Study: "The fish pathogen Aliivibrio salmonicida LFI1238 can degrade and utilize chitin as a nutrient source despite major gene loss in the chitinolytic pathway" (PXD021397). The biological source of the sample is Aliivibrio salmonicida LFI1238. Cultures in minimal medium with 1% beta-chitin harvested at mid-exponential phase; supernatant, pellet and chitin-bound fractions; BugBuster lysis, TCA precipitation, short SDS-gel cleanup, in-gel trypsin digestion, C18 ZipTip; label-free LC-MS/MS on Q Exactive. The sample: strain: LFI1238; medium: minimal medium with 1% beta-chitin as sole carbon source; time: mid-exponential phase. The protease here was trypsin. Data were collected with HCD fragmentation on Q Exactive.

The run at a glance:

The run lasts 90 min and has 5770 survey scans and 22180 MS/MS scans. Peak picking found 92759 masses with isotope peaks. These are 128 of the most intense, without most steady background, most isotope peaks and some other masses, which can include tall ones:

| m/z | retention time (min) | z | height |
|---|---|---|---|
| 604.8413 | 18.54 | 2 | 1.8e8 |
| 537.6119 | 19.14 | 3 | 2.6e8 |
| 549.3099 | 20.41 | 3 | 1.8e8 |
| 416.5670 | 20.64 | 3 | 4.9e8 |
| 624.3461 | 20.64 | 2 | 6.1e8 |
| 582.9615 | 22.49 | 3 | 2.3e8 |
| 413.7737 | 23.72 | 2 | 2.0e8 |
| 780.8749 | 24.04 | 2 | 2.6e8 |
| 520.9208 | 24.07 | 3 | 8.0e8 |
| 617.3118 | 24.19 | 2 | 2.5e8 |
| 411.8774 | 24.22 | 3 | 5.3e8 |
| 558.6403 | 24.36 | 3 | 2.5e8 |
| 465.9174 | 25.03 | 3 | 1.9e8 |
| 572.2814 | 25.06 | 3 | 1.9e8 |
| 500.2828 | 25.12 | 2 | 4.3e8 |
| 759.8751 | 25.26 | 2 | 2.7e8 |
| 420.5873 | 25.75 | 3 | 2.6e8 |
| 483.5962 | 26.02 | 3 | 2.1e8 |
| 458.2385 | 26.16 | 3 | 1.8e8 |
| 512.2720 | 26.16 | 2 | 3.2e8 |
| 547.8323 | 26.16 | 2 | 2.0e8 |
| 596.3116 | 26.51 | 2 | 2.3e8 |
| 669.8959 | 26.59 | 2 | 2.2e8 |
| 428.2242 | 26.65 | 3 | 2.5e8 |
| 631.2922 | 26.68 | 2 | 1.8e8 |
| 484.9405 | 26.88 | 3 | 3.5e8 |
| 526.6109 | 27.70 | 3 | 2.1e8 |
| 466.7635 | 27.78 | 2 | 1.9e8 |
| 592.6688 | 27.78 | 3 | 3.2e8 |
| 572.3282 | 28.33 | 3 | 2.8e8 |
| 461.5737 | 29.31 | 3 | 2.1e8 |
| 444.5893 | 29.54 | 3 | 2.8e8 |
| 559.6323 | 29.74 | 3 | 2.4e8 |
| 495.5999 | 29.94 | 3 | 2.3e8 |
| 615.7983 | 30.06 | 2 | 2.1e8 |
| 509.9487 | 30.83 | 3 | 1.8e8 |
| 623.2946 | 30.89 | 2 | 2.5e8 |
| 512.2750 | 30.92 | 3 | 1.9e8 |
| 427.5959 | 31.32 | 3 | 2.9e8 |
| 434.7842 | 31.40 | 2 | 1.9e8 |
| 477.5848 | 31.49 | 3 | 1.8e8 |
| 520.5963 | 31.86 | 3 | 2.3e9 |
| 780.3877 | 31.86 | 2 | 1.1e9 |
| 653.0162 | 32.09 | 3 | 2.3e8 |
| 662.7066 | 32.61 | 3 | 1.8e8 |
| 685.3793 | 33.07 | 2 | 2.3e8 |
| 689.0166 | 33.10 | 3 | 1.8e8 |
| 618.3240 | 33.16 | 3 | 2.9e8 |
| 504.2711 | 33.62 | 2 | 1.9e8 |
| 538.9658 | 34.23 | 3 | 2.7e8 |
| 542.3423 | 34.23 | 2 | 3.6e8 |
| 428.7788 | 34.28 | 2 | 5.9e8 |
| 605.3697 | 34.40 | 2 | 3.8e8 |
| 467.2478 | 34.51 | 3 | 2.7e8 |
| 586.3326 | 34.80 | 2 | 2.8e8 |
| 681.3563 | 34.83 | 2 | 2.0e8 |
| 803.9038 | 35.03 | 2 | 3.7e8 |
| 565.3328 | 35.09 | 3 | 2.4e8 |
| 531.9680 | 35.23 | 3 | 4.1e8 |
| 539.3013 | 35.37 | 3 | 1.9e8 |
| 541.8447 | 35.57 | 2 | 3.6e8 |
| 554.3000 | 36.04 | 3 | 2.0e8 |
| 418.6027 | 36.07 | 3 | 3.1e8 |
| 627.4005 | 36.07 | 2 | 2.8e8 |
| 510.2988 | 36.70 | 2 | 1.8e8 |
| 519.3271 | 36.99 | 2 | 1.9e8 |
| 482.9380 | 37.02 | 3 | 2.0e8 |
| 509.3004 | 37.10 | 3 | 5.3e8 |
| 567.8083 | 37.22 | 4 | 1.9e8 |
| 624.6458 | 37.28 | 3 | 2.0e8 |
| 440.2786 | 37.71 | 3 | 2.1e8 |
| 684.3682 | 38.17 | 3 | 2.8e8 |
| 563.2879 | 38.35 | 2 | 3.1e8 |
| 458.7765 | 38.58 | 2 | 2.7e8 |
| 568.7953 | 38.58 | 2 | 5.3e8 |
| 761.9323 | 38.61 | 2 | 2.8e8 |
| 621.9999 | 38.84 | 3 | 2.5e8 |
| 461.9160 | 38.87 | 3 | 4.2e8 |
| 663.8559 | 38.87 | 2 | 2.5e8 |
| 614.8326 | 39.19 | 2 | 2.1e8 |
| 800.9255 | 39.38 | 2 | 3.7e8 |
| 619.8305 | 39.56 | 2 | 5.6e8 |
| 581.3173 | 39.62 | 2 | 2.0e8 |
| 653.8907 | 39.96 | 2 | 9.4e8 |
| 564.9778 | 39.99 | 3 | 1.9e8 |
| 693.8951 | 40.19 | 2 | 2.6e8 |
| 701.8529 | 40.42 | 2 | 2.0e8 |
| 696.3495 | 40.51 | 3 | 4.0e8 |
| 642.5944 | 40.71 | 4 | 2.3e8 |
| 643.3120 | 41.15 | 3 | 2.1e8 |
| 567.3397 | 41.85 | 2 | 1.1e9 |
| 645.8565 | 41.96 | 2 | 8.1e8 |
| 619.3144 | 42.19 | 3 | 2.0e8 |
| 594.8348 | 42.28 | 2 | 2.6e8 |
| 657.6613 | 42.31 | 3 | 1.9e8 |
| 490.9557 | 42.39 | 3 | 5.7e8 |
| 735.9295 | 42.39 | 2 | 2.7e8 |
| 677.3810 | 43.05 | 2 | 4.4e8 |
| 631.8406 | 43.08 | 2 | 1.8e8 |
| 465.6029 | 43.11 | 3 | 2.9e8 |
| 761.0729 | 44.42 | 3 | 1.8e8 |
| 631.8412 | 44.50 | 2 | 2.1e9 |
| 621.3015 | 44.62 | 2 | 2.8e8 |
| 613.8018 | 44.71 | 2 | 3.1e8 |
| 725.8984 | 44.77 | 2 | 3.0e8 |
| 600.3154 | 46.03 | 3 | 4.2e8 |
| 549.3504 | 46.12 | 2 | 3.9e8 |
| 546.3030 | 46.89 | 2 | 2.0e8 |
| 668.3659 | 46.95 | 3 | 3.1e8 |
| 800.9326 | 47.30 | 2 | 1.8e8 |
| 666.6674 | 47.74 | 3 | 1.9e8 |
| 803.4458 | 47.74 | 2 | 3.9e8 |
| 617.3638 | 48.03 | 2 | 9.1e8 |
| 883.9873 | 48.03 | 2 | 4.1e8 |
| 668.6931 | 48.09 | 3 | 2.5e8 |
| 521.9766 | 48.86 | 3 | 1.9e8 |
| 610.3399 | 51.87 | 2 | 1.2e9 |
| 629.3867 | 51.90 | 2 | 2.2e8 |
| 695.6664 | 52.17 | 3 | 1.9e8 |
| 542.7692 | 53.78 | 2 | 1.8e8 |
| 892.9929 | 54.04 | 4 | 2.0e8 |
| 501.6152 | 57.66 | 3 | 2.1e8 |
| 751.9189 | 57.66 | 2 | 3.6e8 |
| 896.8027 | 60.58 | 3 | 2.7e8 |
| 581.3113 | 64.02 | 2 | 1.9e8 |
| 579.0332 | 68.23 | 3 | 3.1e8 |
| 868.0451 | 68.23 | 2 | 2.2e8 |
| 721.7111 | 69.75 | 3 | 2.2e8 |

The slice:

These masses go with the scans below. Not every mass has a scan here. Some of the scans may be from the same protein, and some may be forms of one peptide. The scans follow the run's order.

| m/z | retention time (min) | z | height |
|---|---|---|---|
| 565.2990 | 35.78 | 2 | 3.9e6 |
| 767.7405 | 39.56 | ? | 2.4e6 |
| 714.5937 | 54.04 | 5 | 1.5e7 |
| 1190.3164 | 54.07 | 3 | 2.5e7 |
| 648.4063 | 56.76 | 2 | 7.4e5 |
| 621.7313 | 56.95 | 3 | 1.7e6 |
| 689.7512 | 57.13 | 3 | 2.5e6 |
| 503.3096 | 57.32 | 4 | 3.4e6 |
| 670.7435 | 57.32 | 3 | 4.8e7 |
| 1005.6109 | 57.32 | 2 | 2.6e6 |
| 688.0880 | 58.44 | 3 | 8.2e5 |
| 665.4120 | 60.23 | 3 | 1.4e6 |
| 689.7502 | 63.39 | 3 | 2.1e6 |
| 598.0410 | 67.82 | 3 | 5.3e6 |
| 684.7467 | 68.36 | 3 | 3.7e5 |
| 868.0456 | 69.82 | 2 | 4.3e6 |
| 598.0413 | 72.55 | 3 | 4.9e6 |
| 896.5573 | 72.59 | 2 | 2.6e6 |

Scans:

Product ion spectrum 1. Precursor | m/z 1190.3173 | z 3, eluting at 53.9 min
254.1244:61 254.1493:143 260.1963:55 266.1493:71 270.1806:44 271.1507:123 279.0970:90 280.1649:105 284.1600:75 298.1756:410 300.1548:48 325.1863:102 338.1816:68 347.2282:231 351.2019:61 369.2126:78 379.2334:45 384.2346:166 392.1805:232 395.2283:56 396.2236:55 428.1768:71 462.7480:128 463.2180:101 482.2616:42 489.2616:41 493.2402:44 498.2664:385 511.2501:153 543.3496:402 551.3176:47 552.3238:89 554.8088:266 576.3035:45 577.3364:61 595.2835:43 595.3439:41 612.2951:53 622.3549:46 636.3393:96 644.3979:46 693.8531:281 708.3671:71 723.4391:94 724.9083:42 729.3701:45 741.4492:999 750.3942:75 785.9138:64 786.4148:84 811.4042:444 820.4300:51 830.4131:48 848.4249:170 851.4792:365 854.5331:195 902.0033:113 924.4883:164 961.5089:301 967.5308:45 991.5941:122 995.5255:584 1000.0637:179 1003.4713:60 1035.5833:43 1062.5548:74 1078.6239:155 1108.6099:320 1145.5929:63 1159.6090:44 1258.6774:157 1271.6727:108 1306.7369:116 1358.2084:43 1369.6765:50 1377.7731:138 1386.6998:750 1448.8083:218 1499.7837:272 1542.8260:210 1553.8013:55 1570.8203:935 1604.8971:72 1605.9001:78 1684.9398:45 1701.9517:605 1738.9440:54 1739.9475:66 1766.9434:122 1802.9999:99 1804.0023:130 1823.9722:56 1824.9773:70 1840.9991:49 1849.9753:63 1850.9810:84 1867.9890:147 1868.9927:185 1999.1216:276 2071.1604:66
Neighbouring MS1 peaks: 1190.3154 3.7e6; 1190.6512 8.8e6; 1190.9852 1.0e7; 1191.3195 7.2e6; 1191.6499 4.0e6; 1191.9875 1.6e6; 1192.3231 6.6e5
Potential peptides:
1. NRLPAGSDLALYDIAPVTPGVAADLSHIPTPVSIK [99%]
From: Malate dehydrogenase (mdh, B6EL39)
Identified fragments: 254.1244: b2-NH3, 254.1493: int(PGV), 260.1963: y2, 266.1493: int(PVS-H2O), 271.1507: b2, 279.0970: int(YD), 280.1649: int(PVT-H2O), 284.1600: int(PVS), 298.1756: int(PVT), 300.1548: int(DLA), 325.1863: int(PGVA), 338.1816: int(LSH), 347.2282: y3, 369.2126: int(APVT), 384.2346: b3, 392.1805: int(LYD), 395.2283: int(PVTP), 396.2236: int(PGVAA), 428.1768: int(PAGSD), 462.7480: b9^2, 463.2180: int(ALYD), 482.2616: int(PTPVS), 489.2616: b10-H2O^2, 498.2664: b10^2, 511.2501: int(PGVAAD), 543.3496: y5, 551.3176: int(PVTPGV), 552.3238: b5, 554.8088: b11^2, 595.3439: int(PTPVSI), 636.3393: b12^2, 644.3979: y6, 693.8531: b13^2, 723.4391: y7-H2O, 724.9083: y14^2, 741.4492: y7, 750.3942: b14^2, 785.9138: b15^2, 786.4148: b15^2 13C, 811.4042: b8, 851.4792: y17^2, 854.5331: y8, 902.0033: y18^2, 924.4883: b9, 967.5308: a10, 991.5941: y9, 995.5255: b10, 1000.0637: y20^2, 1035.5833: y21^2, 1078.6239: y10, 1108.6099: b11, 1271.6727: b12, 1306.7369: y12, 1358.2084: b27^2, 1369.6765: b13-NH3, 1377.7731: y13, 1386.6998: b13, 1448.8083: y14, 1499.7837: b14, 1542.8260: a15, 1553.8013: b15-NH3, 1570.8203: b15, 1604.8971: y16, 1605.9001: y16 13C, 1701.9517: y17, 1738.9440: a17, 1739.9475: a17 13C, 1766.9434: b17, 1802.9999: y18, 1804.0023: y18 13C, 1849.9753: b18-H2O, 1850.9810: b18-H2O 13C, 1867.9890: b18, 1868.9927: b18 13C, 1999.1216: y20

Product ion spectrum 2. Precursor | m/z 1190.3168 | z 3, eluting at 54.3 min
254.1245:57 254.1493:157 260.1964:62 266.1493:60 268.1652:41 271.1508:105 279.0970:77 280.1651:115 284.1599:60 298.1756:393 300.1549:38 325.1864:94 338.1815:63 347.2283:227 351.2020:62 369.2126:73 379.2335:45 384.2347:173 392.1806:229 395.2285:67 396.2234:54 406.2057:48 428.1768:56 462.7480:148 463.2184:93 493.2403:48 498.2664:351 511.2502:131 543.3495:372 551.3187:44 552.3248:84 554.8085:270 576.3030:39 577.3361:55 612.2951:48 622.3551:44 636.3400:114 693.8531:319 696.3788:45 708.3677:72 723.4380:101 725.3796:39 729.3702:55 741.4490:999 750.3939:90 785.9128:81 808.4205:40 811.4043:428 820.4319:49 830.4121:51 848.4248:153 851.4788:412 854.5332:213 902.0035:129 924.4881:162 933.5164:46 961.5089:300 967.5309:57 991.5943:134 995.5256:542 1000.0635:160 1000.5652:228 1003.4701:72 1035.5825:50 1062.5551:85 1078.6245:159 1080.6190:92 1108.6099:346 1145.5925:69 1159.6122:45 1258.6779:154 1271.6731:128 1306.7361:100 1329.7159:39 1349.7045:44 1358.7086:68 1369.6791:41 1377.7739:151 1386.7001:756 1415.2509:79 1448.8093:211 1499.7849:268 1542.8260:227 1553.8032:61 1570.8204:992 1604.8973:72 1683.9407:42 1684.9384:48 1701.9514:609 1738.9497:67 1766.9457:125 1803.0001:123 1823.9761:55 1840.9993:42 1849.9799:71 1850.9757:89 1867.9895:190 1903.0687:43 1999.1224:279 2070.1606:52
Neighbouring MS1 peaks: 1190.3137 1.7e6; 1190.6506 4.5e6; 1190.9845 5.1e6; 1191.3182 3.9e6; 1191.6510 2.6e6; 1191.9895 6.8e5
The same precursor as scan 1 and at about the same time. Recurring here: scan 1's y16, y17, y17^2, y18, y18^2, y20, y20^2 and y21^2.
Potential peptides:
1. NRLPAGSDLALYDIAPVTPGVAADLSHIPTPVSIK [99%]
From: Malate dehydrogenase (mdh, B6EL39)
Identified fragments: 254.1245: b2-NH3, 254.1493: int(PGV), 260.1964: y2, 266.1493: int(PVS-H2O), 268.1652: int(APV), 271.1508: b2, 279.0970: int(YD), 280.1651: int(PVT-H2O), 284.1599: int(PVS), 298.1756: int(PVT), 300.1549: int(DLA), 325.1864: int(PGVA), 338.1815: int(LSH), 347.2283: y3, 369.2126: int(APVT), 384.2347: b3, 392.1806: int(LYD), 395.2285: int(PVTP), 396.2234: int(PGVAA), 406.2057: b8^2, 428.1768: int(PAGSD), 462.7480: b9^2, 463.2184: int(ALYD), 498.2664: b10^2, 511.2502: int(PGVAAD), 543.3495: y5, 551.3187: int(PVTPGV), 552.3248: b5, 554.8085: b11^2, 636.3400: b12^2, 693.8531: b13^2, 696.3788: b7, 723.4380: y7-H2O, 741.4490: y7, 750.3939: b14^2, 785.9128: b15^2, 811.4043: b8, 851.4788: y17^2, 854.5332: y8, 902.0035: y18^2, 924.4881: b9, 967.5309: a10, 991.5943: y9, 995.5256: b10, 1000.0635: y20^2, 1000.5652: y20^2 13C, 1035.5825: y21^2, 1078.6245: y10, 1080.6190: a11, 1108.6099: b11, 1271.6731: b12, 1306.7361: y12, 1349.7045: b27-NH3^2, 1358.7086: a13, 1369.6791: b13-NH3, 1377.7739: y13, 1386.7001: b13, 1448.8093: y14, 1499.7849: b14, 1542.8260: a15, 1553.8032: b15-NH3, 1570.8204: b15, 1604.8973: y16, 1683.9407: y17-H2O, 1684.9384: y17-NH3, 1701.9514: y17, 1738.9497: a17, 1766.9457: b17, 1803.0001: y18, 1849.9799: b18-H2O, 1850.9757: b18-NH3, 1867.9895: b18, 1999.1224: y20, 2070.1606: y21

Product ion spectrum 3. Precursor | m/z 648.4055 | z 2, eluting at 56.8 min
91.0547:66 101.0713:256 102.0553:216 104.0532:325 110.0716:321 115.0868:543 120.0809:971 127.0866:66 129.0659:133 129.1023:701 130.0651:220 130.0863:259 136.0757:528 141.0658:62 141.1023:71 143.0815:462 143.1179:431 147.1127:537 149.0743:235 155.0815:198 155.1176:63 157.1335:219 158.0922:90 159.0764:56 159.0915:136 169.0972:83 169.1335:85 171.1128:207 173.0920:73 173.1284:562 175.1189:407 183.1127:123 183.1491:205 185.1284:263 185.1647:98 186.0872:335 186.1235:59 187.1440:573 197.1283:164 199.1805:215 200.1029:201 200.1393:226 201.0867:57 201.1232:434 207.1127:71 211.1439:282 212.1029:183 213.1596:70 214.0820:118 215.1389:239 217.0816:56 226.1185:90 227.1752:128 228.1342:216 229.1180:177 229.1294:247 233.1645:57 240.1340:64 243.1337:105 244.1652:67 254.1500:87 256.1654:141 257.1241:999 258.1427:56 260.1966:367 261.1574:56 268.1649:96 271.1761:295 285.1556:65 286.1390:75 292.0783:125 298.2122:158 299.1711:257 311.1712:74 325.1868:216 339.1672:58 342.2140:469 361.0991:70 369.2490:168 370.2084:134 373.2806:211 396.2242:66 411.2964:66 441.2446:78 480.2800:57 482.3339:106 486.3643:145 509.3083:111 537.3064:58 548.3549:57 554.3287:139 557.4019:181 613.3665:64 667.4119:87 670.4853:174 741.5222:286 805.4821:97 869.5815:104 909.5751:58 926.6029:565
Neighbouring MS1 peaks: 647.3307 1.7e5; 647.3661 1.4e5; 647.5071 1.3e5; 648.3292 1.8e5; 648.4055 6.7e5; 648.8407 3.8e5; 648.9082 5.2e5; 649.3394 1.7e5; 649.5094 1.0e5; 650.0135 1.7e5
Potential peptides:
1. AAGGIGQALALLLK [99%]
From: Malate dehydrogenase (mdh, B6EL39)
Identified fragments: 101.0713: imm. Q, 115.0868: a2, 129.1023: y1-H2O, 130.0863: y1-NH3, 143.0815: b2, 147.1127: y1, 186.0872: int(AGG), 200.1029: b3, 228.1342: int(GGI), 229.1294: a4, 256.1654: int(ALA), 257.1241: b4, 260.1966: y2, 285.1556: int(GGIG), 298.2122: int(LAL), 299.1711: int(IGQ), 342.2140: a5, 369.2490: int(ALAL), 370.2084: b5, 373.2806: y3, 411.2964: int(LALL), 486.3643: y4, 557.4019: y5, 670.4853: y6, 741.5222: y7, 869.5815: y8, 909.5751: y9-NH3, 926.6029: y9

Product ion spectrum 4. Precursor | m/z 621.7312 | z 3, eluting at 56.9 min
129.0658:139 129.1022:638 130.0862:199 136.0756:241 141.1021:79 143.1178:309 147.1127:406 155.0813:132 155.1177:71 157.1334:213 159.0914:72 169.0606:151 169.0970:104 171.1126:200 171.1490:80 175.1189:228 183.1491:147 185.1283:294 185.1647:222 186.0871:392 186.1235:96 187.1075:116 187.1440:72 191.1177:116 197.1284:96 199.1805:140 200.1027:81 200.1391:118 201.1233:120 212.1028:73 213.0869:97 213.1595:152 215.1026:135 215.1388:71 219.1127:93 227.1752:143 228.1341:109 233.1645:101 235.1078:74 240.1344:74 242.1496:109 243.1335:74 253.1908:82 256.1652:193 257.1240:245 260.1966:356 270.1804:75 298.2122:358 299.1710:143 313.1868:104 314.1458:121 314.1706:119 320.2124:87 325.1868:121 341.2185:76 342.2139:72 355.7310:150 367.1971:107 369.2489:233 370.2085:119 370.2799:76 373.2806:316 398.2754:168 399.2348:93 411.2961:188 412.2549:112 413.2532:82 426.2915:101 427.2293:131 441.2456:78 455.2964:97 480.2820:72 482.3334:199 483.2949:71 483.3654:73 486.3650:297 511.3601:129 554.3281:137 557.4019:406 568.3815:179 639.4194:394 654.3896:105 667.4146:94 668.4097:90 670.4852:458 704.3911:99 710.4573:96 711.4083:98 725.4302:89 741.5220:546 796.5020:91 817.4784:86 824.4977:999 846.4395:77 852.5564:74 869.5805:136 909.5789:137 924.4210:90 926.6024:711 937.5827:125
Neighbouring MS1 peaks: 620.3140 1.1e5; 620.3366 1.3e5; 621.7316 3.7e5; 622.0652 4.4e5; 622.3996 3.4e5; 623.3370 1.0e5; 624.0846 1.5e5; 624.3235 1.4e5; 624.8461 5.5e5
Compared with scan 3, this peptide measures about 567.38 Da heavier. Recurring here: that scan's y2, y3, y4, y5, y6, y7, y8 and y9. Shifted by that mass: that scan's b2 to 710.4573 (b8 here), b4 to 824.4977 (b10 here), b5 to 937.5827 (b11 here).
Potential peptides:
1. KVAVIGAAGGIGQALALLLK [99%]
From: Malate dehydrogenase (mdh, B6EL39)
Identified fragments: 129.1022: y1-H2O, 130.0862: y1-NH3, 141.1021: b3-H2O^2, 147.1127: y1, 186.0871: int(AGG), 187.1440: y3^2, 200.1027: int(GAA), 228.1341: int(GGI), 242.1496: int(IGA), 256.1652: int(ALA), 257.1240: int(GQA), 260.1966: y2, 270.1804: int(VAV), 298.2122: int(LAL), 299.1710: int(IGQ), 313.1868: int(QAL), 320.2124: b7^2, 341.2185: int(AVIG), 355.7310: b8^2, 369.2489: int(ALAL), 370.2085: int(IGQA), 370.2799: a4, 373.2806: y3, 398.2754: b4, 411.2961: int(LALL), 455.2964: y9-NH3^2, 483.3654: a5, 486.3650: y4, 511.3601: b5, 557.4019: y5, 568.3815: b6, 639.4194: b7, 670.4852: y6, 710.4573: b8, 741.5220: y7, 796.5020: a10, 824.4977: b10, 852.5564: y8-NH3, 869.5805: y8, 909.5789: y9-NH3, 926.6024: y9, 937.5827: b11

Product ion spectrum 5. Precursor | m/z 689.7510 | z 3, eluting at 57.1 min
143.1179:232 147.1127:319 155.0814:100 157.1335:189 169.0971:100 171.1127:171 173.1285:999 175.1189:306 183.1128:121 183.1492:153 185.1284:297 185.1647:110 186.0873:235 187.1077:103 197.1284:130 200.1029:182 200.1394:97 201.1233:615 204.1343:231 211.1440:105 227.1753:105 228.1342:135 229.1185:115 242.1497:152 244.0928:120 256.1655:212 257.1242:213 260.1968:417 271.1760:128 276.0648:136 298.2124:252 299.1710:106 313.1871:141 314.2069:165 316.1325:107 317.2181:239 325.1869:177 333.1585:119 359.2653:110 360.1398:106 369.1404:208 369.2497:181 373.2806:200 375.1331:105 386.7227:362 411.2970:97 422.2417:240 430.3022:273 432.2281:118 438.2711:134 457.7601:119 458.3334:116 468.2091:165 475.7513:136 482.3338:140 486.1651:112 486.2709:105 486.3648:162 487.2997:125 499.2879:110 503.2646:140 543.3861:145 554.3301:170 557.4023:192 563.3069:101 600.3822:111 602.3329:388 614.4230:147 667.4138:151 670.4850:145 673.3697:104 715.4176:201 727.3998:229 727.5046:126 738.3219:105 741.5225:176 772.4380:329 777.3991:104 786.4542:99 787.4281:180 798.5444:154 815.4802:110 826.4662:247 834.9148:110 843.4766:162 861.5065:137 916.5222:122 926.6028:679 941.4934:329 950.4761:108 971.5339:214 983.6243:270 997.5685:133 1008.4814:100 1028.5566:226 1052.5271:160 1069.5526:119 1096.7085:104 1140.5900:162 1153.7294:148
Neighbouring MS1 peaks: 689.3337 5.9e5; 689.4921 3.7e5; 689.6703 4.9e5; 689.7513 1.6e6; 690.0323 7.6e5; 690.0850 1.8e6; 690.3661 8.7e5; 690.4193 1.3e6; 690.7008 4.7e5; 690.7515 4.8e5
Against scan 4, this peptide measures about 204.06 Da heavier. The peaks in common include that scan's y1, y2, y3, y4, y5, y6, y7 and y9. Moved by the same mass, divided by the ion's charge: that scan's b4 to 602.3329 (b5 here), b5 to 715.4176 (b6 here), b6 to 772.4380 (b7 here), b7 to 843.4766 (b8 here), b7^2 to 422.2417 (b8^2 here).
Potential peptides:
1. [+57.0215]-M[+15.9949]KVAVIGAAGGIGQALALLLK [50%]
2. M[+15.9949]K[+57.0215]VAVIGAAGGIGQALALLLK [25%]
Localization is not certain.
From: Malate dehydrogenase (mdh, B6EL39), if the peptide is right
Identified fragments, assuming the first: 147.1127: y1, 186.0873: int(AGG), 200.1029: int(GAA), 228.1342: int(GGI), 242.1497: int(IGA), 256.1655: int(ALA), 257.1242: int(GQA), 260.1968: y2, 298.2124: int(LAL), 299.1710: int(IGQ), 313.1871: int(QAL), 316.1325: b2-NH3, 333.1585: b2, 369.2497: int(ALAL), 373.2806: y3, 386.7227: b7^2, 411.2970: int(LALL), 422.2417: b8^2, 432.2281: b3, 457.7601: b9^2, 486.2709: b10^2, 486.3648: y4, 503.2646: b4, 557.4023: y5, 602.3329: b5, 670.4850: y6, 715.4176: b6, 741.5225: y7, 772.4380: b7, 815.4802: a8, 843.4766: b8, 926.6028: y9, 971.5339: b10, 1028.5566: b11, 1096.7085: y11, 1153.7294: y12

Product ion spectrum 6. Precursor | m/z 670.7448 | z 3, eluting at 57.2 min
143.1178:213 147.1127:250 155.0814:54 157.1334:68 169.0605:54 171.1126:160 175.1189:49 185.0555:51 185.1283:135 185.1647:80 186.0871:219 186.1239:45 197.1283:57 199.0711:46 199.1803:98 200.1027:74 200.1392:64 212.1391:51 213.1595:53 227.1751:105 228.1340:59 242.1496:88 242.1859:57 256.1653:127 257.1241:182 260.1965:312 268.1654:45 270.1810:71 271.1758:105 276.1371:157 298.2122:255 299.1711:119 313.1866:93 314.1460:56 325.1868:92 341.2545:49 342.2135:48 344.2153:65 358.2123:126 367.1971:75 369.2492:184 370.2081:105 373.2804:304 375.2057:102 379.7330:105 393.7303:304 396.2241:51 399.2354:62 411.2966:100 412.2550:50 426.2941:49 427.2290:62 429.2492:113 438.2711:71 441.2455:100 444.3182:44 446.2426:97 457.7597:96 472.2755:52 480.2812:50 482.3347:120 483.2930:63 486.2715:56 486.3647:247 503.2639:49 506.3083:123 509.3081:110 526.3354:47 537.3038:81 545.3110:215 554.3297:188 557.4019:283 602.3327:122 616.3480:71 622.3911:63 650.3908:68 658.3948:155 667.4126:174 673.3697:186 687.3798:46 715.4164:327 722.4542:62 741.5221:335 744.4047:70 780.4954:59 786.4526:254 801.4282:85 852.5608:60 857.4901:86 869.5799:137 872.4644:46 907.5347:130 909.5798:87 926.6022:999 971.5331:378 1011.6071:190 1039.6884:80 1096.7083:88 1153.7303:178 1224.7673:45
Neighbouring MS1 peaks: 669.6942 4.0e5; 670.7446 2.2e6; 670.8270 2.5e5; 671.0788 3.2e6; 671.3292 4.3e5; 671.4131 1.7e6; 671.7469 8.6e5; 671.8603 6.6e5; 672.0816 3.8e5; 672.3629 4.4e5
Compared with scan 4, the neutral mass is about 147.04 Da heavier. The peaks in common include that scan's y1, y2, y3, y4, y5, y7, y8 and y9. Moved by the same mass, divided by the ion's charge: that scan's b4 to 545.3110 (b5 here), b5 to 658.3948 (b6 here), b6 to 715.4164 (b7 here), b7 to 786.4526 (b8 here), b7^2 to 393.7303 (b8^2 here).
Potential peptides:
1. M[+15.9949]KVAVIGAAGGIGQALALLLK [99%]
From: Malate dehydrogenase (mdh, B6EL39)
Identified fragments: 143.1178: int(VA-CO), 147.1127: y1, 157.1334: int(AL-CO), 171.1126: int(VA), 185.1283: int(AL), 185.1647: int(VI-CO), 186.0871: int(GQ), 199.1803: int(LL-CO), 200.1027: int(QA), 212.1391: b2-CH4SO, 213.1595: int(VI), 227.1751: int(LL), 228.1340: int(GGI), 242.1496: int(IGA), 242.1859: y2-H2O, 256.1653: int(ALA), 257.1241: int(GQA), 260.1965: y2, 270.1810: int(VAV), 276.1371: b2, 298.2122: int(LAL), 299.1711: int(IGQ), 313.1866: int(QAL), 358.2123: b7^2, 369.2492: int(ALAL), 370.2081: int(IGQA), 373.2804: y3, 375.2057: b3, 393.7303: b8^2, 411.2966: int(LALL), 429.2492: b9^2, 446.2426: b4, 457.7597: b10^2, 486.2715: b11^2, 486.3647: y4, 545.3110: b5, 557.4019: y5, 658.3948: b6, 715.4164: b7, 722.4542: b8-CH4SO, 741.5221: y7, 786.4526: b8, 852.5608: y8-NH3, 857.4901: b9, 869.5799: y8, 907.5347: b11-CH4SO, 909.5798: y9-NH3, 926.6022: y9, 971.5331: b11, 1039.6884: y10, 1096.7083: y11, 1153.7303: y12, 1224.7673: y13

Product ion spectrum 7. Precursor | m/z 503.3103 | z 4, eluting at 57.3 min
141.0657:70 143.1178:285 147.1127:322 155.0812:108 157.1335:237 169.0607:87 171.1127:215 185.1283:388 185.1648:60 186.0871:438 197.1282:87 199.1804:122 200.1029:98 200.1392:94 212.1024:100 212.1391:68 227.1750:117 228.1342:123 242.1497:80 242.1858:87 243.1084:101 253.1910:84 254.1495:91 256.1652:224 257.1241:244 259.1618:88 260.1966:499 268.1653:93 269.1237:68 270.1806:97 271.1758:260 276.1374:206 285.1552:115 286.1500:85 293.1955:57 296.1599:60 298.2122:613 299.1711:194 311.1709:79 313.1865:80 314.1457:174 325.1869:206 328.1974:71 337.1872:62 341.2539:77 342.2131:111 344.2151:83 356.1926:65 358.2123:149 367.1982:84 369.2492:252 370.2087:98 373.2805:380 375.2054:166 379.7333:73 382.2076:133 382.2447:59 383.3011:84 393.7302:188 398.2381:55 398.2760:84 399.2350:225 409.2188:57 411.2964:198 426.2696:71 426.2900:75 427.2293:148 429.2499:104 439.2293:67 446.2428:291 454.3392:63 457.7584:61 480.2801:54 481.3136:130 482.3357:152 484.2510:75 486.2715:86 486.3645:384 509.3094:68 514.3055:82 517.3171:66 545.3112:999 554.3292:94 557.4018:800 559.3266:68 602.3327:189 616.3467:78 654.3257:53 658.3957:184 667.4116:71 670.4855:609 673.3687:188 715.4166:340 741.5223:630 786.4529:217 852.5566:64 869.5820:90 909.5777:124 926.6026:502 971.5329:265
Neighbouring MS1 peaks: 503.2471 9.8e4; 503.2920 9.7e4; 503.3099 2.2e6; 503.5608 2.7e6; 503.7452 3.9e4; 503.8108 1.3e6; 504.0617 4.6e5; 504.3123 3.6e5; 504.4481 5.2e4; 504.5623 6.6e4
Same neutral mass as scan 6, at another charge and at about the same time. Recurring here: that scan's y1, y2, y3, y4, y5, y7, y8 and y9.
Potential peptides:
1. M[+15.9949]KVAVIGAAGGIGQALALLLK [99%]
From: Malate dehydrogenase (mdh, B6EL39)
Identified fragments: 143.1178: int(VA-CO), 147.1127: y1, 157.1335: int(AL-CO), 171.1127: int(VA), 185.1283: int(AL), 186.0871: int(GQ), 199.1804: int(LL-CO), 200.1029: int(QA), 212.1391: b2-CH4SO, 227.1750: int(LL), 228.1342: int(GGI), 242.1497: int(IGA), 242.1858: y2-H2O, 256.1652: int(ALA), 257.1241: int(GQA), 260.1966: y2, 270.1806: int(VAV), 276.1374: b2, 285.1552: int(GGIG), 298.2122: int(LAL), 299.1711: int(IGQ), 313.1865: int(QAL), 356.1926: int(GIGQ), 358.2123: b7^2, 369.2492: int(ALAL), 370.2087: int(IGQA), 373.2805: y3, 375.2054: b3, 382.2447: b4-CH4SO, 393.7302: b8^2, 398.2760: int(KVAV), 411.2964: int(LALL), 429.2499: b9^2, 446.2428: b4, 457.7584: b10^2, 481.3136: b5-CH4SO, 486.2715: b11^2, 486.3645: y4, 517.3171: a5, 545.3112: b5, 557.4018: y5, 658.3957: b6, 670.4855: y6, 715.4166: b7, 741.5223: y7, 786.4529: b8, 852.5566: y8-NH3, 869.5820: y8, 909.5777: y9-NH3, 926.6026: y9, 971.5329: b11

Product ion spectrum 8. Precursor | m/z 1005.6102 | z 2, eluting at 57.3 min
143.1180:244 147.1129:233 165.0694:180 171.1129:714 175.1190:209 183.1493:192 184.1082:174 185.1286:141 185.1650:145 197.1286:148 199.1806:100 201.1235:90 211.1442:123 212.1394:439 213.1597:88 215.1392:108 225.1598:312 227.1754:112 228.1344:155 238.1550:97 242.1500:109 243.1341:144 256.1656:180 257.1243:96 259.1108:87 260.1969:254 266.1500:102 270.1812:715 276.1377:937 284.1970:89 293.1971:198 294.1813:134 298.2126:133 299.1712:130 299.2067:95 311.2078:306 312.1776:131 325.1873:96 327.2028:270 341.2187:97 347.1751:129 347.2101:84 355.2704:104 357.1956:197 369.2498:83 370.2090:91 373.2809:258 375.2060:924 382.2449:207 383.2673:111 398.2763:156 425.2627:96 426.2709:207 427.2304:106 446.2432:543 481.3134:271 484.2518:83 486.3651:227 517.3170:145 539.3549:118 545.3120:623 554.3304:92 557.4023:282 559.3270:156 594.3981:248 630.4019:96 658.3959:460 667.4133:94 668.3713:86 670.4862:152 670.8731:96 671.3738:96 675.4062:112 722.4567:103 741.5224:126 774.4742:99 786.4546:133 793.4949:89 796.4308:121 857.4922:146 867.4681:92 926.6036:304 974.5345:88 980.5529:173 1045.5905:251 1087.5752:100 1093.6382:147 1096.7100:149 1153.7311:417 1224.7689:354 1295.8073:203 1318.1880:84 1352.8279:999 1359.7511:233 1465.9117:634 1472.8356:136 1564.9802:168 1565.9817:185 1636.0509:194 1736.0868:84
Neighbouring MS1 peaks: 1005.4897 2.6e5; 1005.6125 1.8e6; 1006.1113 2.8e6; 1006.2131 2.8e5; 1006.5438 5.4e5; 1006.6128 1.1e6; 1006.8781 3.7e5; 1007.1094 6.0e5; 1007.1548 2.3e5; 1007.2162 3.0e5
Same neutral mass as scan 7, at another charge and at about the same time. The peaks in common include scan 7's y1, y2, y3, y4, y5, y6, y7 and y9.
Potential peptides:
1. M[+15.9949]KVAVIGAAGGIGQALALLLK [99%]
From: Malate dehydrogenase (mdh, B6EL39)
Identified fragments: 143.1180: int(VA-CO), 147.1129: y1, 171.1129: int(VA), 185.1286: int(AL), 185.1650: int(VI-CO), 199.1806: int(LL-CO), 212.1394: b2-CH4SO, 213.1597: int(VI), 227.1754: int(LL), 228.1344: int(GGI), 242.1500: int(IGA), 256.1656: int(ALA), 257.1243: int(GQA), 259.1108: b2-NH3, 260.1969: y2, 270.1812: int(VAV), 276.1377: b2, 284.1970: int(AVI), 298.2126: int(LAL), 299.1712: int(IGQ), 299.2067: int(KVA), 311.2078: b3-CH4SO, 341.2187: int(AVIG), 347.2101: a3, 355.2704: y3-H2O, 357.1956: b3-H2O, 369.2498: int(ALAL), 370.2090: int(IGQA), 373.2809: y3, 375.2060: b3, 382.2449: b4-CH4SO, 383.2673: int(VAVI), 398.2763: int(KVAV), 446.2432: b4, 481.3134: b5-CH4SO, 486.3651: y4, 517.3170: a5, 545.3120: b5, 557.4023: y5, 594.3981: b6-CH4SO, 630.4019: a6, 658.3959: b6, 670.4862: y6, 670.8731: b15^2, 671.3738: b15^2 13C, 722.4567: b8-CH4SO, 741.5224: y7, 774.4742: y17-NH3^2, 786.4546: b8, 793.4949: b9-CH4SO, 857.4922: b9, 926.6036: y9, 1096.7100: y11, 1153.7311: y12, 1224.7689: y13, 1295.8073: y14, 1352.8279: y15, 1465.9117: y16, 1564.9802: y17, 1565.9817: y17 13C

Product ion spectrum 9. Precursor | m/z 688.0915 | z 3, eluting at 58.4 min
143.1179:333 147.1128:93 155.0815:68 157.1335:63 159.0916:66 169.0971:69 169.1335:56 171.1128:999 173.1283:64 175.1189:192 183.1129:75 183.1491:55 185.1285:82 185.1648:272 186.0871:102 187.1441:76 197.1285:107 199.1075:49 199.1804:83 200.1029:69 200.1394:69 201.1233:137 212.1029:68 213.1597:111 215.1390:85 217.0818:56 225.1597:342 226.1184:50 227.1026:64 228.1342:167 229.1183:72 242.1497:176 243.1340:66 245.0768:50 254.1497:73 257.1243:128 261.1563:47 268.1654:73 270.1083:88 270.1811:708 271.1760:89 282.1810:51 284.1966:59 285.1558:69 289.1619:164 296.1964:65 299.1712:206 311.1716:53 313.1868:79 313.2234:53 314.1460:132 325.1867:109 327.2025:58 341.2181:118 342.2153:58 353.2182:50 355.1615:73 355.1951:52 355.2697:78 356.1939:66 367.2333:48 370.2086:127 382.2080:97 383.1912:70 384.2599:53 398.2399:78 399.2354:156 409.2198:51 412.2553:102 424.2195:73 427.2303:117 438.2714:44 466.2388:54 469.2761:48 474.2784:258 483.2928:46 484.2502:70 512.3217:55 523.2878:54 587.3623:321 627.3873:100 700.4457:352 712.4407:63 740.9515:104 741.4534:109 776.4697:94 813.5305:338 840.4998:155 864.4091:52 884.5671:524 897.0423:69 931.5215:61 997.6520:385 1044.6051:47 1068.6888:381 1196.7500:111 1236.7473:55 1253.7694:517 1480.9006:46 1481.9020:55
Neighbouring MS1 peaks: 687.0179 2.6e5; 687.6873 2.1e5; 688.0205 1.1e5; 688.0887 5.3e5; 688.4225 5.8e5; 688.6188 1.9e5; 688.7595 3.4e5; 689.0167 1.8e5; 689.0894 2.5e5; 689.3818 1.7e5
Potential peptides:
1. VAVIGAAGGIGQALALLLK[+57.0215]NR [90%]
From: Malate dehydrogenase (mdh, B6EL39)
Identified fragments: 143.1179: a2, 157.1335: int(AL-CO), 171.1128: b2, 175.1189: y1, 185.1285: int(AL), 185.1648: int(VI-CO), 186.0871: int(GQ), 200.1029: int(QA), 213.1597: int(VI), 228.1342: int(GGI), 242.1497: int(IGA), 257.1243: int(GQA), 270.1811: b3, 284.1966: int(AVI), 285.1558: int(GGIG), 289.1619: y2, 299.1712: int(IGQ), 313.1868: int(QAL), 341.2181: int(AVIG), 342.2153: y5-NH3^2, 356.1939: int(GIGQ), 370.2086: int(IGQA), 474.2784: y3, 587.3623: y4, 627.3873: y11^2, 700.4457: y5, 712.4407: y13^2, 740.9515: y14^2, 741.4534: y14^2 13C, 776.4697: y15^2, 813.5305: y6, 840.4998: y17^2, 884.5671: y7, 897.0423: y18^2, 997.6520: y8, 1068.6888: y9, 1196.7500: y10, 1236.7473: y11-NH3, 1253.7694: y11, 1480.9006: y14, 1481.9020: y14 13C

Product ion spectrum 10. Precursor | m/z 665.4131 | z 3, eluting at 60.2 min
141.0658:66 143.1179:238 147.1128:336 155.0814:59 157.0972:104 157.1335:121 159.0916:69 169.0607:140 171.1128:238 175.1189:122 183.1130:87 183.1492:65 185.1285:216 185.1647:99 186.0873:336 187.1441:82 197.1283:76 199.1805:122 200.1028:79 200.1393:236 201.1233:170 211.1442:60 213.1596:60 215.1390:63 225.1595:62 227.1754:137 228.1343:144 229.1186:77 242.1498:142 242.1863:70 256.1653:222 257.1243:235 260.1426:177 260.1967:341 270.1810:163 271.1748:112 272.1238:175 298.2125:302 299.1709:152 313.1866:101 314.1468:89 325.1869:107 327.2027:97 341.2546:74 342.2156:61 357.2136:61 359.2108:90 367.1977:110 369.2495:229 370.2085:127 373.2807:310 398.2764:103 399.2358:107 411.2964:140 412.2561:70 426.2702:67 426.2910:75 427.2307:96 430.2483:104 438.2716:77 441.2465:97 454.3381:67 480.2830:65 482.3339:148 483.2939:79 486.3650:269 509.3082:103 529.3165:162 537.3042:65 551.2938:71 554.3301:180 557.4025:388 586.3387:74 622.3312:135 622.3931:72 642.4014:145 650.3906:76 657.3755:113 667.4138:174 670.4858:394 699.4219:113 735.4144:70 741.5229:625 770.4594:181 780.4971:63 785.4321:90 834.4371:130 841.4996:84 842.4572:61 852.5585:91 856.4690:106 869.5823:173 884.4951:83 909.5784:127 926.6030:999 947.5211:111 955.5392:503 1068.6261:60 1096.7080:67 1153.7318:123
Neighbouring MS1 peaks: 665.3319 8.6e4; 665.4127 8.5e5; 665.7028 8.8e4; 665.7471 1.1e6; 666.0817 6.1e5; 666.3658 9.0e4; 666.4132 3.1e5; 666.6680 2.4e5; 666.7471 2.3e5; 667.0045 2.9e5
Relative to scan 8, this peptide measures about 15.99 Da lighter. The peaks in common include that scan's y3, y4, y5, y6, y7, y9, y11 and y12. Shifted by that mass: that scan's b2 to 260.1426, b3 to 359.2108, b4 to 430.2483, b5 to 529.3165, b6 to 642.4014.
Potential peptides:
1. MKVAVIGAAGGIGQALALLLK [99%]
From: Malate dehydrogenase (mdh, B6EL39)
Identified fragments: 143.1179: int(VA-CO), 147.1128: y1, 157.1335: int(AL-CO), 171.1128: int(VA), 185.1285: int(AL), 185.1647: int(VI-CO), 186.0873: int(GQ), 187.1441: y3^2, 199.1805: int(LL-CO), 200.1028: int(QA), 213.1596: int(VI), 227.1754: int(LL), 228.1343: int(GGI), 242.1498: int(IGA), 242.1863: y2-H2O, 256.1653: int(ALA), 257.1243: int(GQA), 260.1426: b2, 260.1967: y2, 270.1810: int(VAV), 298.2125: int(LAL), 299.1709: int(IGQ), 313.1866: int(QAL), 359.2108: b3, 369.2495: int(ALAL), 370.2085: int(IGQA), 373.2807: y3, 398.2764: int(KVAV), 411.2964: int(LALL), 430.2483: b4, 441.2465: b10-NH3^2, 486.3650: y4, 529.3165: b5, 557.4025: y5, 642.4014: b6, 670.4858: y6, 699.4219: b7, 741.5229: y7, 770.4594: b8, 841.4996: b9, 852.5585: y8-NH3, 869.5823: y8, 909.5784: y9-NH3, 926.6030: y9, 955.5392: b11, 1068.6261: b12, 1096.7080: y11, 1153.7318: y12

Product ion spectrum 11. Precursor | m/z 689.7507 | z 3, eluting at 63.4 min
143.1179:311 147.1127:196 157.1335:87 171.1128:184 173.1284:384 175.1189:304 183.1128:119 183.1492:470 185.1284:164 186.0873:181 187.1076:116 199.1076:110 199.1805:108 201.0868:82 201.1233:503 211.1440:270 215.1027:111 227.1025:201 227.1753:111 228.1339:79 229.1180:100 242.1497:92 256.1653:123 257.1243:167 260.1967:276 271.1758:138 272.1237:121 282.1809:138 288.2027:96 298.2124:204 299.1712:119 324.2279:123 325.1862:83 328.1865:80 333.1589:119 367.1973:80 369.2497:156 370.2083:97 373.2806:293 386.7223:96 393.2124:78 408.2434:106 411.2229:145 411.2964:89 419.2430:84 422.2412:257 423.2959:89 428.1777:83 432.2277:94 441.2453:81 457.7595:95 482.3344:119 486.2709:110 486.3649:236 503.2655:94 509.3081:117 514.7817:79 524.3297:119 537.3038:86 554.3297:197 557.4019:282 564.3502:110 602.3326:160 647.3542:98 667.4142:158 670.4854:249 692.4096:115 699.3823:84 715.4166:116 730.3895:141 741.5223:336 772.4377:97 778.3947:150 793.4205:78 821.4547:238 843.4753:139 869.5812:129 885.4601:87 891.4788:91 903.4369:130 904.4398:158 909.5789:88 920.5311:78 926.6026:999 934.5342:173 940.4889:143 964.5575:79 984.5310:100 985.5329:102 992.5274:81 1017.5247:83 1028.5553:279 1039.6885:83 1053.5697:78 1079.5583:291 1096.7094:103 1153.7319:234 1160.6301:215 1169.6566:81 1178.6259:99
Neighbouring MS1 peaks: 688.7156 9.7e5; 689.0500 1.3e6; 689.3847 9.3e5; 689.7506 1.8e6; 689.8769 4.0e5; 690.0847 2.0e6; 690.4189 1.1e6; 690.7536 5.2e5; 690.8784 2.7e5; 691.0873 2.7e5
Potential peptides:
1. [+57.0215]-M[+15.9949]KVAVIGAAGGIGQALALLLK [45%]
2. M[+15.9949]K[+57.0215]VAVIGAAGGIGQALALLLK [30%]
Localization is not certain.
From: Malate dehydrogenase (mdh, B6EL39), if the peptide is right
Identified fragments, assuming the first: 147.1127: y1, 186.0873: int(AGG), 228.1339: int(GGI), 242.1497: int(IGA), 256.1653: int(ALA), 257.1243: int(GQA), 260.1967: y2, 298.2124: int(LAL), 299.1712: int(IGQ), 333.1589: b2, 369.2497: int(ALAL), 370.2083: int(IGQA), 373.2806: y3, 386.7223: b7^2, 411.2964: int(LALL), 422.2412: b8^2, 432.2277: b3, 457.7595: b9^2, 486.2709: b10^2, 486.3649: y4, 503.2655: b4, 514.7817: b11^2, 557.4019: y5, 602.3326: b5, 670.4854: y6, 699.3823: b15^2, 715.4166: b6, 741.5223: y7, 772.4377: b7, 843.4753: b8, 869.5812: y8, 909.5789: y9-NH3, 926.6026: y9, 964.5575: b11-CH4SO, 1028.5553: b11, 1039.6885: y10, 1096.7094: y11, 1153.7319: y12

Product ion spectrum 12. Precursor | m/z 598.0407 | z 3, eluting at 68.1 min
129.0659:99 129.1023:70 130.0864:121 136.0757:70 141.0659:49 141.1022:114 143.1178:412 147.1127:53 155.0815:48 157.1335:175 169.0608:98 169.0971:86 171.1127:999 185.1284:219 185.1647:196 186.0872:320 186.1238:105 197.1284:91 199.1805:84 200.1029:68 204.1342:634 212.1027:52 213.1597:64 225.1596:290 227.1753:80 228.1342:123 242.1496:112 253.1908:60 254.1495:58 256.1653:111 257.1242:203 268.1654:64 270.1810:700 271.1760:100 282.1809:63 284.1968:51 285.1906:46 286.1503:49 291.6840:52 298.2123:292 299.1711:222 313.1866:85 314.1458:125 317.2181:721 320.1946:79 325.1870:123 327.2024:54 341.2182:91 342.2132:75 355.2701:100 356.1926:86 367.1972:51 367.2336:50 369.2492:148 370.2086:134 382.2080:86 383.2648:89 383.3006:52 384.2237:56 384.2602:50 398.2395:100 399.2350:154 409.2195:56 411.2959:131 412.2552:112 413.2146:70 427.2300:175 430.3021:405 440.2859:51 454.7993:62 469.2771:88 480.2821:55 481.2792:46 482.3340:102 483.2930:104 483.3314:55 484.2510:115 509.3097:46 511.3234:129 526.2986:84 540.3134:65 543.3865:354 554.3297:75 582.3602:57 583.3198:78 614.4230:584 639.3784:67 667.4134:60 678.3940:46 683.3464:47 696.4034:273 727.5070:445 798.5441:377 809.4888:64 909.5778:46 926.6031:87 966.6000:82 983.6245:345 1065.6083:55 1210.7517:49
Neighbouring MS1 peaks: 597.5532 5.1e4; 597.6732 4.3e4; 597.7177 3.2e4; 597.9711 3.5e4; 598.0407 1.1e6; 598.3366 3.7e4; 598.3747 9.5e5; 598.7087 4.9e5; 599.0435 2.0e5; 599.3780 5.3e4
Potential peptides: unknown

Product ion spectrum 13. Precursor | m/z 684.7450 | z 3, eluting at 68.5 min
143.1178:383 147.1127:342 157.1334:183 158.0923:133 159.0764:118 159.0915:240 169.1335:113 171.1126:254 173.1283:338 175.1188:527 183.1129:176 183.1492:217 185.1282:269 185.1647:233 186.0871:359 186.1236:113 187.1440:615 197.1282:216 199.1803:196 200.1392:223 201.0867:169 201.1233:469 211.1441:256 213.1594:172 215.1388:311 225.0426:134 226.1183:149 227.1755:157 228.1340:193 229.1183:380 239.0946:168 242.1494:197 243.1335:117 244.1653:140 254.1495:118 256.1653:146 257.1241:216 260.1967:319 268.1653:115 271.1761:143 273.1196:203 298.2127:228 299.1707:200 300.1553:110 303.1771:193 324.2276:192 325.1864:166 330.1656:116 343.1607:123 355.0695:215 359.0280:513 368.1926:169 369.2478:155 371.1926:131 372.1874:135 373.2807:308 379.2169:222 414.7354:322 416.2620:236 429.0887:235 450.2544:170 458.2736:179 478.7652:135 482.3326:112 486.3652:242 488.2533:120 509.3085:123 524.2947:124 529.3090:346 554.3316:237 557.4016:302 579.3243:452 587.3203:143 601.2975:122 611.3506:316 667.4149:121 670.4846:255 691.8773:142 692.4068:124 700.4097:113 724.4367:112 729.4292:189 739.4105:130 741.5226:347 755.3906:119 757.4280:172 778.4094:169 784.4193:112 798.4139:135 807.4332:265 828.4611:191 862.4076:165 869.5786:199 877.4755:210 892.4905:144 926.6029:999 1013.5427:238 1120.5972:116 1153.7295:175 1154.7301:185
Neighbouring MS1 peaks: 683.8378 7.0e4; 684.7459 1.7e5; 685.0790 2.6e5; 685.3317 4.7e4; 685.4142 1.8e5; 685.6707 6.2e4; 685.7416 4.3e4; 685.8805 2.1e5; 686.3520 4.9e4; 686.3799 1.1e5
Against scan 6, this peptide measures about 42.00 Da heavier. Recurring here: that scan's y2, y3, y4, y5, y7, y8, y9 and y12. Shifted by that mass, divided by the ion's charge: scan 6's b4 to 488.2533, b5 to 587.3203, b6 to 700.4097, b7 to 757.4280, b7^2 to 379.2169.
Potential peptides:
1. [+42.0106]-M[+15.9949]KVAVIGAAGGIGQALALLLK [99%]
From: Malate dehydrogenase (mdh, B6EL39)
Identified fragments: 147.1127: y1, 186.0871: int(AGG), 187.1440: y3^2, 228.1340: int(GGI), 242.1494: int(IGA), 254.1495: b2-CH4SO, 256.1653: int(ALA), 257.1241: int(GQA), 260.1967: y2, 298.2127: int(LAL), 299.1707: int(IGQ), 369.2478: int(ALAL), 373.2807: y3, 379.2169: b7^2, 414.7354: b8^2, 450.2544: b9^2, 478.7652: b10^2, 486.3652: y4, 488.2533: b4, 557.4016: y5, 587.3203: b5, 670.4846: y6, 691.8773: b15^2, 700.4097: b6, 729.4292: a7, 739.4105: b7-H2O, 741.5226: y7, 757.4280: b7, 828.4611: b8, 869.5786: y8, 926.6029: y9, 1013.5427: b11, 1153.7295: y12, 1154.7301: y12 13C

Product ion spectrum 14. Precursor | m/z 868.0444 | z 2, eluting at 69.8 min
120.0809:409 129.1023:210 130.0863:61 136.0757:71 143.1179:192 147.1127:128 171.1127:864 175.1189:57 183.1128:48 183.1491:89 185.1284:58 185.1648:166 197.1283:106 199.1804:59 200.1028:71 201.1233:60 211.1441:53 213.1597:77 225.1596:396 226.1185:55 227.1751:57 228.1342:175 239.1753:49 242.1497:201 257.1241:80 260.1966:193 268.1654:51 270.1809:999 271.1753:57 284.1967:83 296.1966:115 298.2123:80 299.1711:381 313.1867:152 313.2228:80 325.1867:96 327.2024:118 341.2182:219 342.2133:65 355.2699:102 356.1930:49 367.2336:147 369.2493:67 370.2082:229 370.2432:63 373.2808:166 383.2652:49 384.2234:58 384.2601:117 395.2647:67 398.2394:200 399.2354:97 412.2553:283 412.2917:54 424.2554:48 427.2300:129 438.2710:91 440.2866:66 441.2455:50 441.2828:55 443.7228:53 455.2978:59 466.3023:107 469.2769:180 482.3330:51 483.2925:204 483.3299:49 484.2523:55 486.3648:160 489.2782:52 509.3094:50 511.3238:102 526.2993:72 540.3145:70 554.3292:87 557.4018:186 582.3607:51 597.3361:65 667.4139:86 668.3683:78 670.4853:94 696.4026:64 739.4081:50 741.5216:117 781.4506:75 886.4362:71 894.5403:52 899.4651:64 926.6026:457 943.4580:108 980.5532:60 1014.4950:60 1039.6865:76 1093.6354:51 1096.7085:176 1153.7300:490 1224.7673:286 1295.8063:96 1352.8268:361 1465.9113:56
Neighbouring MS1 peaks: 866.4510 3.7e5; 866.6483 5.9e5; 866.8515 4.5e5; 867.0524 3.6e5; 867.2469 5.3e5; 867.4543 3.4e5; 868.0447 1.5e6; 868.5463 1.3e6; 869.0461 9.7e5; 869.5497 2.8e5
Compared with scan 4, the neutral mass is about 128.10 Da lighter. Shared peaks include that scan's y1, y2, y3, y4, y5, y6, y7 and y9. Shifted by that mass: scan 4's b4 to 270.1809 (b3 here), b5 to 383.2652 (b4 here), b6 to 440.2866 (b5 here), b7 to 511.3238 (b6 here), b8 to 582.3607 (b7 here).
Potential peptides:
1. VAVIGAAGGIGQALALLLK [99%]
From: Malate dehydrogenase (mdh, B6EL39)
Identified fragments: 129.1023: y1-H2O, 130.0863: y1-NH3, 143.1179: a2, 147.1127: y1, 171.1127: b2, 185.1284: int(AL), 185.1648: int(VI-CO), 199.1804: int(LL-CO), 200.1028: int(QA), 213.1597: int(VI), 227.1751: int(LL), 228.1342: int(GGI), 242.1497: int(IGA), 257.1241: int(GQA), 260.1966: y2, 270.1809: b3, 284.1967: int(AVI), 298.2123: int(LAL), 299.1711: int(IGQ), 313.1867: int(QAL), 341.2182: int(AVIG), 355.2699: y3-H2O, 356.1930: int(GIGQ), 369.2493: int(ALAL), 370.2082: int(IGQA), 373.2808: y3, 383.2652: b4, 384.2234: int(QALA), 412.2917: a5, 440.2866: b5, 483.3299: a6, 486.3648: y4, 511.3238: b6, 557.4018: y5, 582.3607: b7, 670.4853: y6, 696.4026: b9, 741.5216: y7, 926.6026: y9, 1039.6865: y10, 1096.7085: y11, 1153.7300: y12, 1224.7673: y13, 1295.8063: y14, 1352.8268: y15, 1465.9113: y16

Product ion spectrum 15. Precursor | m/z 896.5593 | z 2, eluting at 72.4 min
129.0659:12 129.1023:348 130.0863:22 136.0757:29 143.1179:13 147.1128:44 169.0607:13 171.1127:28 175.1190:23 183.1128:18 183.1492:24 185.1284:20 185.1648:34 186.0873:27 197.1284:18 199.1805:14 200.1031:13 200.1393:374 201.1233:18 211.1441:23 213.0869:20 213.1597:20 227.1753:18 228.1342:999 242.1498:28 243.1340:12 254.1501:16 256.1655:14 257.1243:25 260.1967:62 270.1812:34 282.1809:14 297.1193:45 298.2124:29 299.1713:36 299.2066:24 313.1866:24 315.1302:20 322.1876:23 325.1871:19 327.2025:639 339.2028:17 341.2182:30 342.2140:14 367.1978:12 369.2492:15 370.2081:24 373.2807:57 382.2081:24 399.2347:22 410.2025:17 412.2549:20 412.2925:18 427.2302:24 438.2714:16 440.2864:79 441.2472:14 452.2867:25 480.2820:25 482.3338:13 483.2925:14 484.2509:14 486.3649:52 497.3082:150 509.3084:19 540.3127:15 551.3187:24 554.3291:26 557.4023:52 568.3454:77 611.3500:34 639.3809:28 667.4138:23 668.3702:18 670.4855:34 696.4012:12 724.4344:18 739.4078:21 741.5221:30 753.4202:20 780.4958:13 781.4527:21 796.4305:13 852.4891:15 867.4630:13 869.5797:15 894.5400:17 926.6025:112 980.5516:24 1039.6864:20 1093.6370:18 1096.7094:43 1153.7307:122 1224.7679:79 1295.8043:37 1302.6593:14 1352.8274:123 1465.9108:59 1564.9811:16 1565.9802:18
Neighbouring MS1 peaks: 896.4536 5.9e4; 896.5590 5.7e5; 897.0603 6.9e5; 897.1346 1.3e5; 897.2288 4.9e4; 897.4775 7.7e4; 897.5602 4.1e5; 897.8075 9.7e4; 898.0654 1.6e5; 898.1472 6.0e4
Compared with scan 14, the neutral mass is about 57.03 Da heavier. The peaks in common include scan 14's y9, y10, y11, y12, y13, y14, y15 and y16. Moved by the same mass: scan 14's b3 to 327.2025, b4 to 440.2864, b5 to 497.3082, b6 to 568.3454, b7 to 639.3809.
Potential peptides:
1. [+57.0215]-VAVIGAAGGIGQALALLLK [70%]
From: Malate dehydrogenase (mdh, B6EL39), if the peptide is right
Identified fragments: 129.0659: int(GA), 129.1023: a1, 130.0863: y1-NH3, 143.1179: int(AV-CO), 147.1128: y1, 171.1127: int(AV), 185.1284: int(AL), 185.1648: int(VI-CO), 186.0873: int(GQ), 199.1805: int(LL-CO), 200.1031: int(QA), 200.1393: a2, 213.1597: int(VI), 227.1753: int(LL), 228.1342: b2, 242.1498: int(IGA), 256.1655: int(ALA), 257.1243: int(GQA), 260.1967: y2, 270.1812: int(VIG), 298.2124: int(LAL), 299.1713: int(IGQ), 299.2066: a3, 313.1866: int(QAL), 327.2025: b3, 341.2182: int(AVIG), 369.2492: int(ALAL), 370.2081: int(IGQA), 373.2807: y3, 412.2925: a4, 440.2864: b4, 486.3649: y4, 497.3082: b5, 557.4023: y5, 568.3454: b6, 639.3809: b7, 670.4855: y6, 696.4012: b8, 741.5221: y7, 753.4202: b9, 869.5797: y8, 926.6025: y9, 1039.6864: y10, 1096.7094: y11, 1153.7307: y12, 1224.7679: y13, 1295.8043: y14, 1352.8274: y15, 1465.9108: y16, 1564.9811: y17, 1565.9802: y17 13C

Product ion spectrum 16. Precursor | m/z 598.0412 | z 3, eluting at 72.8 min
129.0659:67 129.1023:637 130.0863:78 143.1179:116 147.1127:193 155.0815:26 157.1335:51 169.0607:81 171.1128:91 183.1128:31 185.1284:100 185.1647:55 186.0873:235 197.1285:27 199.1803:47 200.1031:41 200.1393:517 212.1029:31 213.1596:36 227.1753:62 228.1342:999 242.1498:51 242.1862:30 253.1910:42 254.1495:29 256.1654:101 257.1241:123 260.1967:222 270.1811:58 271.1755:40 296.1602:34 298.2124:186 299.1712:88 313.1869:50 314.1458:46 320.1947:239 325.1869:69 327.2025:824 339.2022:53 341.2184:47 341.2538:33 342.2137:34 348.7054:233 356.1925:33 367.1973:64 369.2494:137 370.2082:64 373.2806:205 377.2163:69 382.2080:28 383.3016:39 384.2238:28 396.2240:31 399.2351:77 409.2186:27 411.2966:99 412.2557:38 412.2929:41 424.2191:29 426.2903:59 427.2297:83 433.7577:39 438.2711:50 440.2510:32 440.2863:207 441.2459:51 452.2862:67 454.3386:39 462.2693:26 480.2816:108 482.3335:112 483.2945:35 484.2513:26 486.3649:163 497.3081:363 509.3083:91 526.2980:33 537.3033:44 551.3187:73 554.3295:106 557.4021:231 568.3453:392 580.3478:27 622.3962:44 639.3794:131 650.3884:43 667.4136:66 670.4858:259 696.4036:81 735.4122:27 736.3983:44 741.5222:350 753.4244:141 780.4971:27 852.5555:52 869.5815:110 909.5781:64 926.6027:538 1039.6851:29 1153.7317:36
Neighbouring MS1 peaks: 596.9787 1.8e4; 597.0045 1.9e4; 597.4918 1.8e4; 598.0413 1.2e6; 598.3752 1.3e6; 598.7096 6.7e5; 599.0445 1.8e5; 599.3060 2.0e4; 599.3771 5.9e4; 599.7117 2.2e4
Against scan 14, the neutral mass is about 57.03 Da heavier. Recurring here: that scan's y3, y4, y5, y6, y7, y9, y10 and y12. Moved by the same mass: that scan's b2 to 228.1342, b3 to 327.2025, b4 to 440.2863, b5 to 497.3081, b6 to 568.3453.
Potential peptides:
1. [+57.0215]-VAVIGAAGGIGQALALLLK [75%]
From: Malate dehydrogenase (mdh, B6EL39), if the peptide is right
Identified fragments: 129.0659: int(GA), 129.1023: a1, 130.0863: y1-NH3, 143.1179: int(AV-CO), 147.1127: y1, 157.1335: int(AL-CO), 171.1128: int(AV), 185.1284: int(AL), 185.1647: int(VI-CO), 186.0873: int(GQ), 199.1803: int(LL-CO), 200.1031: int(QA), 200.1393: a2, 213.1596: int(VI), 227.1753: int(LL), 228.1342: b2, 242.1498: int(IGA), 242.1862: y2-H2O, 256.1654: int(ALA), 257.1241: int(GQA), 260.1967: y2, 270.1811: int(VIG), 298.2124: int(LAL), 299.1712: int(IGQ), 313.1869: int(QAL), 327.2025: b3, 341.2184: int(AVIG), 356.1925: int(GIGQ), 369.2494: int(ALAL), 370.2082: int(IGQA), 373.2806: y3, 384.2238: int(QALA), 411.2966: int(LALL), 412.2929: a4, 440.2863: b4, 486.3649: y4, 497.3081: b5, 557.4021: y5, 568.3453: b6, 639.3794: b7, 670.4858: y6, 696.4036: b8, 735.4122: b9-H2O, 741.5222: y7, 753.4244: b9, 852.5555: y8-NH3, 869.5815: y8, 909.5781: y9-NH3, 926.6027: y9, 1039.6851: y10, 1153.7317: y12

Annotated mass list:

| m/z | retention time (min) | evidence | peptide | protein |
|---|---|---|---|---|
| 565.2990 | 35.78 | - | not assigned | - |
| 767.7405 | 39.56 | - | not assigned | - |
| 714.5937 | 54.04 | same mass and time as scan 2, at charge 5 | NRLPAGSDLALYDIAPVTPGVAADLSHIPTPVSIK | mdh |
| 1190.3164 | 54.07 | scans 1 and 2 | NRLPAGSDLALYDIAPVTPGVAADLSHIPTPVSIK | mdh |
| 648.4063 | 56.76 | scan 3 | AAGGIGQALALLLK | mdh |
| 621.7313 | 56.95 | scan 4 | KVAVIGAAGGIGQALALLLK | mdh |
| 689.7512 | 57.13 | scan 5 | [+57.0215]-M[+15.9949]KVAVIGAAGGIGQALALLLK (uncertain) | mdh, if the peptide is right |
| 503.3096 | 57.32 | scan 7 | M[+15.9949]KVAVIGAAGGIGQALALLLK | mdh |
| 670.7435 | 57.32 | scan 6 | M[+15.9949]KVAVIGAAGGIGQALALLLK | mdh |
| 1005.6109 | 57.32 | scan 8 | M[+15.9949]KVAVIGAAGGIGQALALLLK | mdh |
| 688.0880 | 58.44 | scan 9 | VAVIGAAGGIGQALALLLK[+57.0215]NR | mdh |
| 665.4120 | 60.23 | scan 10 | MKVAVIGAAGGIGQALALLLK | mdh |
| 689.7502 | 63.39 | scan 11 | [+57.0215]-M[+15.9949]KVAVIGAAGGIGQALALLLK (only a guess) | mdh, if the peptide is right |
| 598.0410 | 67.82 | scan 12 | not assigned | - |
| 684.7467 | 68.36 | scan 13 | [+42.0106]-M[+15.9949]KVAVIGAAGGIGQALALLLK | mdh |
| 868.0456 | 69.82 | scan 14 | VAVIGAAGGIGQALALLLK | mdh |
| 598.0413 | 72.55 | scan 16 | [+57.0215]-VAVIGAAGGIGQALALLLK (uncertain) | mdh, if the peptide is right |
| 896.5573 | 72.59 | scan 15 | [+57.0215]-VAVIGAAGGIGQALALLLK (uncertain) | mdh, if the peptide is right |

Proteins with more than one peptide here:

- Scans 1, 2, 3, 4, 6, 7, 8, 9, 10, 13 and 14: 6 peptides of Malate dehydrogenase (mdh, B6EL39). These scans cover residues 1-56 of its 311 residues. Scans 5, 11, 15 and 16 may belong here too.